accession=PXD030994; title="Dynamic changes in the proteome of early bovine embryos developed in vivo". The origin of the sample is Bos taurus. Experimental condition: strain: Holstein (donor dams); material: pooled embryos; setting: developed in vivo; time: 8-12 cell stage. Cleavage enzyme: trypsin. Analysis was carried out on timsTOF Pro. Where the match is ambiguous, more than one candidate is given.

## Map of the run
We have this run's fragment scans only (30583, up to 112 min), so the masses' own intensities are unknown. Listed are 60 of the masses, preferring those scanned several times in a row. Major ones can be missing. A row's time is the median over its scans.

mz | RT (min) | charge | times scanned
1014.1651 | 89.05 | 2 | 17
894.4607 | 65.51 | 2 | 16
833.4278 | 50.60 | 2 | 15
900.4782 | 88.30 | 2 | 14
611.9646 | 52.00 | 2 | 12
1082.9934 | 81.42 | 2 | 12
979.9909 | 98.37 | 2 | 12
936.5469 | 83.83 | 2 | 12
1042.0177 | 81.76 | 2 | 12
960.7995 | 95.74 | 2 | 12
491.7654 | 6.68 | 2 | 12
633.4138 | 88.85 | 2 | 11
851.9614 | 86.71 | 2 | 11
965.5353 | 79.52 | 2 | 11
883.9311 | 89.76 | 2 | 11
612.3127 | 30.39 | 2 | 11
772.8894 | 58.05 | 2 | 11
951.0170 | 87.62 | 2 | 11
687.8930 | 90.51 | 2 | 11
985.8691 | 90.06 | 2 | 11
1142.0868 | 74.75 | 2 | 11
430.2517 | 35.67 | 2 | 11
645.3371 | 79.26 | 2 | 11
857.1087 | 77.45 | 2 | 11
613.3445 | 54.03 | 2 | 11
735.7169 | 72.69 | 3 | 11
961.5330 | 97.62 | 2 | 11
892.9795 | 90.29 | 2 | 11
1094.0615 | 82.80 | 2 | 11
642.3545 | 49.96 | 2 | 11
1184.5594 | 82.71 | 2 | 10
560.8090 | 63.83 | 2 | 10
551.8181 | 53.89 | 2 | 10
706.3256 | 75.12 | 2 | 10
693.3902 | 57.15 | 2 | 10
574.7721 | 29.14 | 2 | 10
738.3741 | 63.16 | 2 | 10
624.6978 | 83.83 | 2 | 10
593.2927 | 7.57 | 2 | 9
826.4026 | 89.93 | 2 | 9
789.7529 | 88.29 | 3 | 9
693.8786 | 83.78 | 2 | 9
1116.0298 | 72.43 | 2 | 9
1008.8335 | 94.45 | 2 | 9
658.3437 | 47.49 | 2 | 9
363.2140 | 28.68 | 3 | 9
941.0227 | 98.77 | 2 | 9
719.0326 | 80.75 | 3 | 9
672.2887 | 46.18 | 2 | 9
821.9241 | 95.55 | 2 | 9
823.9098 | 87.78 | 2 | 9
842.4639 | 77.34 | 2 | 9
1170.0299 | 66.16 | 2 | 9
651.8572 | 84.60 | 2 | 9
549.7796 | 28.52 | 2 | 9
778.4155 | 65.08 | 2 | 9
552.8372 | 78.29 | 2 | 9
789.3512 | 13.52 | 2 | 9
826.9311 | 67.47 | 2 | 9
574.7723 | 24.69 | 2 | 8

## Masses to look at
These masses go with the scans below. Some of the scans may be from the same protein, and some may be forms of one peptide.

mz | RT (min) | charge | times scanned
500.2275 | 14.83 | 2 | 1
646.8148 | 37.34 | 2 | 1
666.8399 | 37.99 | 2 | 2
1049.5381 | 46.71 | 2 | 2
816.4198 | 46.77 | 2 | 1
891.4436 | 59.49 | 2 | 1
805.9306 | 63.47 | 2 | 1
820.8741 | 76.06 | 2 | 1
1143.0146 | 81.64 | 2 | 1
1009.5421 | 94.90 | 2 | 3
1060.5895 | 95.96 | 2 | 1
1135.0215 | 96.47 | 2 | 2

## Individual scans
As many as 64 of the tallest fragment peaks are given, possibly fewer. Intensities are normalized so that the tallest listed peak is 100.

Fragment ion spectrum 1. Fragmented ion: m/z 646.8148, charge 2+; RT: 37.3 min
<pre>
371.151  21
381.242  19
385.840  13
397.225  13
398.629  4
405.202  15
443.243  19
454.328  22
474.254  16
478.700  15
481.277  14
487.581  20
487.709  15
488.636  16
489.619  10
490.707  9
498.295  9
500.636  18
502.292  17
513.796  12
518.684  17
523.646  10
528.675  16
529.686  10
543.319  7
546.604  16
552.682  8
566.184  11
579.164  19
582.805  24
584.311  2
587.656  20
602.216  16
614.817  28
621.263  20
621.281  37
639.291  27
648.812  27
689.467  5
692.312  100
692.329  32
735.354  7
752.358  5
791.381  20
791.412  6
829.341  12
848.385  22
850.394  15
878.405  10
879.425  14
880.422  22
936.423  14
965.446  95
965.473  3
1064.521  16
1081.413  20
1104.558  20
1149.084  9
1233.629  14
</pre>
Ion assignments: {"y3": 405.20, "y5": 621.28, "y6": 692.33, "y7": 791.38, "y8": 878.41, "y9": 965.45, "y10": 1064.52}
Peptide call: LDVSSVATDTER
P(correct): 99%
Also possible: none close

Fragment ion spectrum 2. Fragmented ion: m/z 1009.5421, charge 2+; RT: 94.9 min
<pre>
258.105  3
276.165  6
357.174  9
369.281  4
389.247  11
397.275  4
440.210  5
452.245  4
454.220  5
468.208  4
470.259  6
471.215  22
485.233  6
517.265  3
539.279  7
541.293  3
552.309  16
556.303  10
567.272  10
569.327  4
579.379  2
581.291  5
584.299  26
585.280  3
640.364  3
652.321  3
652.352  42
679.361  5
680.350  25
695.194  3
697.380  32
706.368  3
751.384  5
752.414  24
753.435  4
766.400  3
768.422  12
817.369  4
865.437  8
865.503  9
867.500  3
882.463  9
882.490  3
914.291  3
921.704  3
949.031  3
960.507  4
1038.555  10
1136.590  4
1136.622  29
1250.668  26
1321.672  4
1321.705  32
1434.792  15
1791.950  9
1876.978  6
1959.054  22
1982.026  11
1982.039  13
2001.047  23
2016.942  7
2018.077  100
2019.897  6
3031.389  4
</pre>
Ion assignments: {"y2": 276.17, "y3": 389.25, "y4": 552.31, "y6": 752.41, "y7": 865.50, "y10": 1136.62, "y11": 1250.67, "y12": 1321.71, "y13": 1434.79, "b3": 357.17, "b4": 471.22, "b5": 584.30, "b6": 697.38, "b7": 768.42, "b8": 882.46, "b10": 1038.56, "y12-H2O++": 652.35, "b5-NH3": 567.27, "b6-H2O": 679.36, "b6-NH3": 680.35, "b7-NH3": 751.38, "b8-NH3": 865.44, "a5": 556.30, "parent": 2018.08, "QE internal": 258.11, "ENLL internal": 470.26, "QENL internal": 485.23}
Peptide call: VQENLLANGVDLVTYITR
P(correct): 99%
Also possible: none close

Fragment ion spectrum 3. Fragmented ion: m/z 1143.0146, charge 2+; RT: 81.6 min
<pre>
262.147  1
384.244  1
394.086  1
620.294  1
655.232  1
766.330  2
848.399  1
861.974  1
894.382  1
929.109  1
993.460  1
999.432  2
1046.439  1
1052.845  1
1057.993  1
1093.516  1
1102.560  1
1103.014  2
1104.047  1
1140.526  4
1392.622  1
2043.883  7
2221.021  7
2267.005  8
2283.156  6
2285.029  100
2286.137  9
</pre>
Ion assignments: {"y2": 262.15, "y6": 766.33, "y7": 894.38, "y8": 993.46, "y9": 1140.53, "y10++": 620.29, "y17": 2043.88, "b9": 1046.44, "parent": 2285.03}
Peptide call: LQGM(ox)ENLEDVFVQM(ox)LDESR
P(correct): 90%
Also possible: none close

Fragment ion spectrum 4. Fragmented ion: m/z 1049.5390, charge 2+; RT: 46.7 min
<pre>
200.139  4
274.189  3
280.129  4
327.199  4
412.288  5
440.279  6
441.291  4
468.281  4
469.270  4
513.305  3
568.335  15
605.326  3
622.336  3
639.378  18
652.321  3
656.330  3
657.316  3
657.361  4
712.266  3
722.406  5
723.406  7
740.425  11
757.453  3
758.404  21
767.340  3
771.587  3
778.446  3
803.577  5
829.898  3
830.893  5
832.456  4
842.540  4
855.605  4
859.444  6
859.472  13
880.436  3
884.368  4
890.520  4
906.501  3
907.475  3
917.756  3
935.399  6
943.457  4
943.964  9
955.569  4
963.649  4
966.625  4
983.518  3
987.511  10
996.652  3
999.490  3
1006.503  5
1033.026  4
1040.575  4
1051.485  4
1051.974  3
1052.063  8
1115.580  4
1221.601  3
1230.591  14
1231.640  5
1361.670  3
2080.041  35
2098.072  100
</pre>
Ion assignments: {"y2": 274.19, "y6": 758.40, "y7": 859.47, "y8": 987.51, "y9": 1115.58, "y10": 1230.59, "y14++": 829.90, "y16++": 943.46, "b3": 327.20, "b4": 440.28, "b5": 568.34, "b6": 639.38, "b7": 740.43, "b9": 983.52, "b7-H2O": 722.41, "b7-NH3": 723.41, "b11-H2O": 1221.60, "a4": 412.29, "parent": 2098.07, "INIQ internal": 469.27, "y16++ 13C": 943.96}
Peptide call: VINIQATQDQQTNQELVR
P(correct): 99%
Also possible: none close

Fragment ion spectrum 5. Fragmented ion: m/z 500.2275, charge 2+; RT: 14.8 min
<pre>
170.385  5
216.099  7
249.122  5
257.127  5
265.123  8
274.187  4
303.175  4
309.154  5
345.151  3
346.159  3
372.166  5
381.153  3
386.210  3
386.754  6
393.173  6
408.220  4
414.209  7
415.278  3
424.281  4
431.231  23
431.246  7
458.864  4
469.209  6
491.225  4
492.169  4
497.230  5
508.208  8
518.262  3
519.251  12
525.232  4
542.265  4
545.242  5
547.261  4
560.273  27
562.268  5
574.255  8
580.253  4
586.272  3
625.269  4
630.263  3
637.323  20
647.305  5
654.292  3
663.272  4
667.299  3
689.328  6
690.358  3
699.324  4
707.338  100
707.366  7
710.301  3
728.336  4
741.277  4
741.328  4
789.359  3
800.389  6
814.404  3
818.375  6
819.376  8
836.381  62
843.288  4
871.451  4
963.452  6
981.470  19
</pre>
Ion assignments: {"y2": 303.18, "y3": 431.23, "y4": 560.27, "y5": 707.34, "y6": 836.38, "y3-NH3": 414.21, "y4-H2O": 542.27, "y5-H2O": 689.33, "y6-H2O": 818.38}
Peptide call: YEFEQQR
P(correct): 99%
Also possible: none close

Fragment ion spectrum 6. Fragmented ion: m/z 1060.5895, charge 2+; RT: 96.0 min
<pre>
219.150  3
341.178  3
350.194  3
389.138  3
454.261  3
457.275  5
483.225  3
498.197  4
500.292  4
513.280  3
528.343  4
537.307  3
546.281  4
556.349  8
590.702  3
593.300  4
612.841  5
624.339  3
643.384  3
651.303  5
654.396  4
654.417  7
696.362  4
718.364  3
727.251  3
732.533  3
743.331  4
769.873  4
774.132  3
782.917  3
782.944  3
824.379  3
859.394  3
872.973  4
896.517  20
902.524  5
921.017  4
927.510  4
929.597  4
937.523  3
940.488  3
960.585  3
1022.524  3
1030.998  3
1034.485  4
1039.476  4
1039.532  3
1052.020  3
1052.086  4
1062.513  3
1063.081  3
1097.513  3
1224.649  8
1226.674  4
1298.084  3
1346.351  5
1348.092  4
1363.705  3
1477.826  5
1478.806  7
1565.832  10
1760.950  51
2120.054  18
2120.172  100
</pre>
Ion assignments: {"y6": 654.42, "y11": 1224.65, "y11++": 612.84, "y14": 1477.83, "y15++": 782.92, "y17": 1760.95, "y18++": 937.52, "b4": 457.28, "b5": 556.35, "b6": 643.38, "b9": 896.52, "b15": 1565.83, "a2": 219.15, "parent-NH3++": 1052.09, "parent": 2120.17, "PVSG internal": 341.18}
Peptide call: FVLPVSGPVPWGTEVPGLIR
P(correct): 90%
Also possible: none close

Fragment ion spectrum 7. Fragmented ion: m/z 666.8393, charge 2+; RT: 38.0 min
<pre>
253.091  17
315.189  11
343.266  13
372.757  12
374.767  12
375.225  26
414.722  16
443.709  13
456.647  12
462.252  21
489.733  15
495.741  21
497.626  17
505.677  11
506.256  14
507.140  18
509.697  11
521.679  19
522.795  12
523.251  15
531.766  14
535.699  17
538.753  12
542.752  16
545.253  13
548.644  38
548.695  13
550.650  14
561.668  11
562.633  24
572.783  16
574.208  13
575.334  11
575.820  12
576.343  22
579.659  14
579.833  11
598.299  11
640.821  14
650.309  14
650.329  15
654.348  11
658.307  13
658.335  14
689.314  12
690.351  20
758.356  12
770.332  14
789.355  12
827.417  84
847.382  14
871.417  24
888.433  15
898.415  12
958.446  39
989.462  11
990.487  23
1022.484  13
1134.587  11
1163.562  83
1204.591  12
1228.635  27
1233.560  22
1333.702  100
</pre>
Ion assignments: {"y3": 375.23, "y4": 462.25, "y5": 575.33, "y6": 690.35, "y7": 827.42, "y8": 990.49, "y8++": 495.74, "b5": 506.26, "b7": 758.36, "b8": 871.42, "b9": 958.45, "y10-H2O++": 572.78, "parent-NH3++": 658.34}
Peptide call: GLTAYHDISLDK
P(correct): 90%
Also possible: none close

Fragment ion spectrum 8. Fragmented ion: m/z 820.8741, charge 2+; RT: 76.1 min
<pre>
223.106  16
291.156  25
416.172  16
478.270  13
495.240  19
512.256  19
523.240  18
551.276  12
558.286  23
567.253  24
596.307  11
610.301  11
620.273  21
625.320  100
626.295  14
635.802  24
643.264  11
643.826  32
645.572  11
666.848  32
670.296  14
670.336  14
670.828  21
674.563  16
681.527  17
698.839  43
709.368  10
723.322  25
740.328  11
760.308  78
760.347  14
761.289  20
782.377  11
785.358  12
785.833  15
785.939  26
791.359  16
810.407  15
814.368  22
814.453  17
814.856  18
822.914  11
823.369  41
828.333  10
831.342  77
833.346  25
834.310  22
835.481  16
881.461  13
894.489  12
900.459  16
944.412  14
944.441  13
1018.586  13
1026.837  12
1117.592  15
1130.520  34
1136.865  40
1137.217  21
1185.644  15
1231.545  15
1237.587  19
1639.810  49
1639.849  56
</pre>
Ion assignments: {"y6": 760.31, "y7": 831.34, "y7++": 416.17, "y8": 944.44, "y9": 1130.52, "y10": 1231.55, "b6": 810.41, "b7": 881.46}
Peptide call: VYFTWLAPDEEDR
P(correct): 90%
Also possible: none close

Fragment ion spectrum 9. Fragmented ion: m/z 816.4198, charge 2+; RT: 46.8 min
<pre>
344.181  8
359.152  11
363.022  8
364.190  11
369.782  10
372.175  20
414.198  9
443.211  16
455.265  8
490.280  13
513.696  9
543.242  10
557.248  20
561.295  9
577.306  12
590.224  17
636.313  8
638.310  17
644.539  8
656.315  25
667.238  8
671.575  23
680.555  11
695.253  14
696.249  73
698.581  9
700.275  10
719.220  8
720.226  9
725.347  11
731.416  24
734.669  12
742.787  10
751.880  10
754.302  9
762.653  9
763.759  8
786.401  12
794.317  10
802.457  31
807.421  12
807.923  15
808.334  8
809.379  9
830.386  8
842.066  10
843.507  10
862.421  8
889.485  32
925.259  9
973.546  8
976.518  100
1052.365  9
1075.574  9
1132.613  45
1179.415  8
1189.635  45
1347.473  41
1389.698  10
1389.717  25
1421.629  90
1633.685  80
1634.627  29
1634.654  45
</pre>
Ion assignments: {"y4": 490.28, "y6": 731.42, "y7": 802.46, "y8": 889.49, "y9": 976.52, "y10": 1075.57, "y11": 1132.61, "y12": 1189.64, "y14": 1389.72, "b3": 372.18, "b4": 443.21, "b6": 557.25, "b7": 656.32, "b9": 830.39, "b7-H2O": 638.31, "b8-H2O": 725.35, "a3": 344.18, "parent-H2O++": 807.42, "parent-NH3++": 807.92}
Peptide call: LEEAGGVSSAQLEITK
P(correct): 99%
Also possible: none close

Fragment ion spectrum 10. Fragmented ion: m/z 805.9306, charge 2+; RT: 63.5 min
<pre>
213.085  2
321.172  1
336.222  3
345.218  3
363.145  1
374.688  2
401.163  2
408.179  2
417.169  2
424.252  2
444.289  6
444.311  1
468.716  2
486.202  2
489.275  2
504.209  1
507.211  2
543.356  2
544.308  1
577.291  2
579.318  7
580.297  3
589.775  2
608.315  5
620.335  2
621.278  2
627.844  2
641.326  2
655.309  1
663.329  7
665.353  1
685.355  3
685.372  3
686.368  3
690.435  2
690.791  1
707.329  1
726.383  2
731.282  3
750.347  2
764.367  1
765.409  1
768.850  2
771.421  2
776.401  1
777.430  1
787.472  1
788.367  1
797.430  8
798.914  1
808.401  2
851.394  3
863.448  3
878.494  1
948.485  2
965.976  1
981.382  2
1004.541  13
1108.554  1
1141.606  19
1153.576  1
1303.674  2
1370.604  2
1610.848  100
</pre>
Ion assignments: {"y3": 345.22, "y4": 444.29, "y5": 543.36, "y6": 690.44, "y9": 1004.54, "y10": 1141.61, "y11++": 627.84, "y12++": 685.37, "y13-NH3++": 726.38, "parent-NH3++": 797.43, "parent": 1610.85}
Peptide call: AAVDLHQDAFVVIGR
P(correct): 99%
Also possible: none close

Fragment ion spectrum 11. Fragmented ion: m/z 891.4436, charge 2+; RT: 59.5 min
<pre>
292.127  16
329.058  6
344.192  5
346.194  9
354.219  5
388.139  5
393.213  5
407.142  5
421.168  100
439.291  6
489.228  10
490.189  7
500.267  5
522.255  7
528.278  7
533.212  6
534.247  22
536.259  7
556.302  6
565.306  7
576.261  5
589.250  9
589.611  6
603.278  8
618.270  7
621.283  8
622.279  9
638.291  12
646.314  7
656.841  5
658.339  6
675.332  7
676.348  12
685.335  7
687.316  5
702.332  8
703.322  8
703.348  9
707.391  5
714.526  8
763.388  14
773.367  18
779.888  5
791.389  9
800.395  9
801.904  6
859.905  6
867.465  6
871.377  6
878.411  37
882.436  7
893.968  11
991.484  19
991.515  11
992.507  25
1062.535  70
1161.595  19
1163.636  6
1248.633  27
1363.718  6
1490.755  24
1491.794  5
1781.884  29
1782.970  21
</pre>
Ion assignments: {"y7": 763.39, "y8": 878.41, "y10": 1062.54, "y11": 1161.60, "y12": 1248.63, "y14": 1490.76, "b2": 292.13, "b3": 421.17, "b4": 534.25, "b5": 621.28, "b7": 791.39, "y3-H2O": 344.19, "b5-H2O": 603.28, "b6-NH3": 703.32, "parent-H2O++": 882.44, "parent": 1781.88}
Peptide call: YQELSVALDSSNLTNK
P(correct): 99%
Also possible: none close

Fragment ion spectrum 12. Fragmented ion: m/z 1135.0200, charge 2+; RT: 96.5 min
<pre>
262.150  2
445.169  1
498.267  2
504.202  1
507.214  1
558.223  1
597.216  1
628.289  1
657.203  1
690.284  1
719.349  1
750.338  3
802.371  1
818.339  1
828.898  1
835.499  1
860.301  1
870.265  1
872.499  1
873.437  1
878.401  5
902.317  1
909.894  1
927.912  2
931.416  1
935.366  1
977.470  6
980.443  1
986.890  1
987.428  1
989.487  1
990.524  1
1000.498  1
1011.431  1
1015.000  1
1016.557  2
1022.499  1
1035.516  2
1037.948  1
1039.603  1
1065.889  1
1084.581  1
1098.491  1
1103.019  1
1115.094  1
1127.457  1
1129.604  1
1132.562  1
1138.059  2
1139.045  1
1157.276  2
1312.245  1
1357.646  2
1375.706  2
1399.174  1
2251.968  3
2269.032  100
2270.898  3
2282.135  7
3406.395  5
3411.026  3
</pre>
Relative to scan 3, the neutral mass is about 15.99 Da lighter. The peaks in common include scan 3's y2. Shifted by that mass: that scan's y6 to 750.34, y7 to 878.40, y8 to 977.47.
Ion assignments: {"y2": 262.15, "y6": 750.34, "y7": 878.40, "y8": 977.47, "b7": 802.37, "b8": 931.42, "b5-NH3": 558.22, "parent-CH4SO++": 1103.02, "parent": 2269.03}
Peptide call: LQGM(ox)ENLEDVFVQMLDESR
P(correct): 90%
Also possible: none close

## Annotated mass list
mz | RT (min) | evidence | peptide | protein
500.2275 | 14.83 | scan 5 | YEFEQQR | NADK2
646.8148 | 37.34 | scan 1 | LDVSSVATDTER | LRBA
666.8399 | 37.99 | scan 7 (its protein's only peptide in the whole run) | GLTAYHDISLDK | ITM2C (rests on one peptide)
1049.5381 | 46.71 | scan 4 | VINIQATQDQQTNQELVR | OSCP1
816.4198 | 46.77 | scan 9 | LEEAGGVSSAQLEITK | MYH15
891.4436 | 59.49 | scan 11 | YQELSVALDSSNLTNK | GOLGA2
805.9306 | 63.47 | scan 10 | AAVDLHQDAFVVIGR | PGM3
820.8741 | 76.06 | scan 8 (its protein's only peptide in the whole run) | VYFTWLAPDEEDR | COPG (rests on one peptide)
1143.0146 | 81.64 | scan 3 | LQGM(ox)ENLEDVFVQM(ox)LDESR | CFB
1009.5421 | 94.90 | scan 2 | VQENLLANGVDLVTYITR | ATP6V1C1
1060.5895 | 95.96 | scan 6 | FVLPVSGPVPWGTEVPGLIR | OSCP1
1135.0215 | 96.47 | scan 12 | LQGM(ox)ENLEDVFVQMLDESR | CFB

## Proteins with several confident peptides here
- Scans 4 and 6: 2 peptides of Protein OSCP1 (OSCP1, Q29S00). These scans cover residues 188-207 and 334-351 of its 379 residues.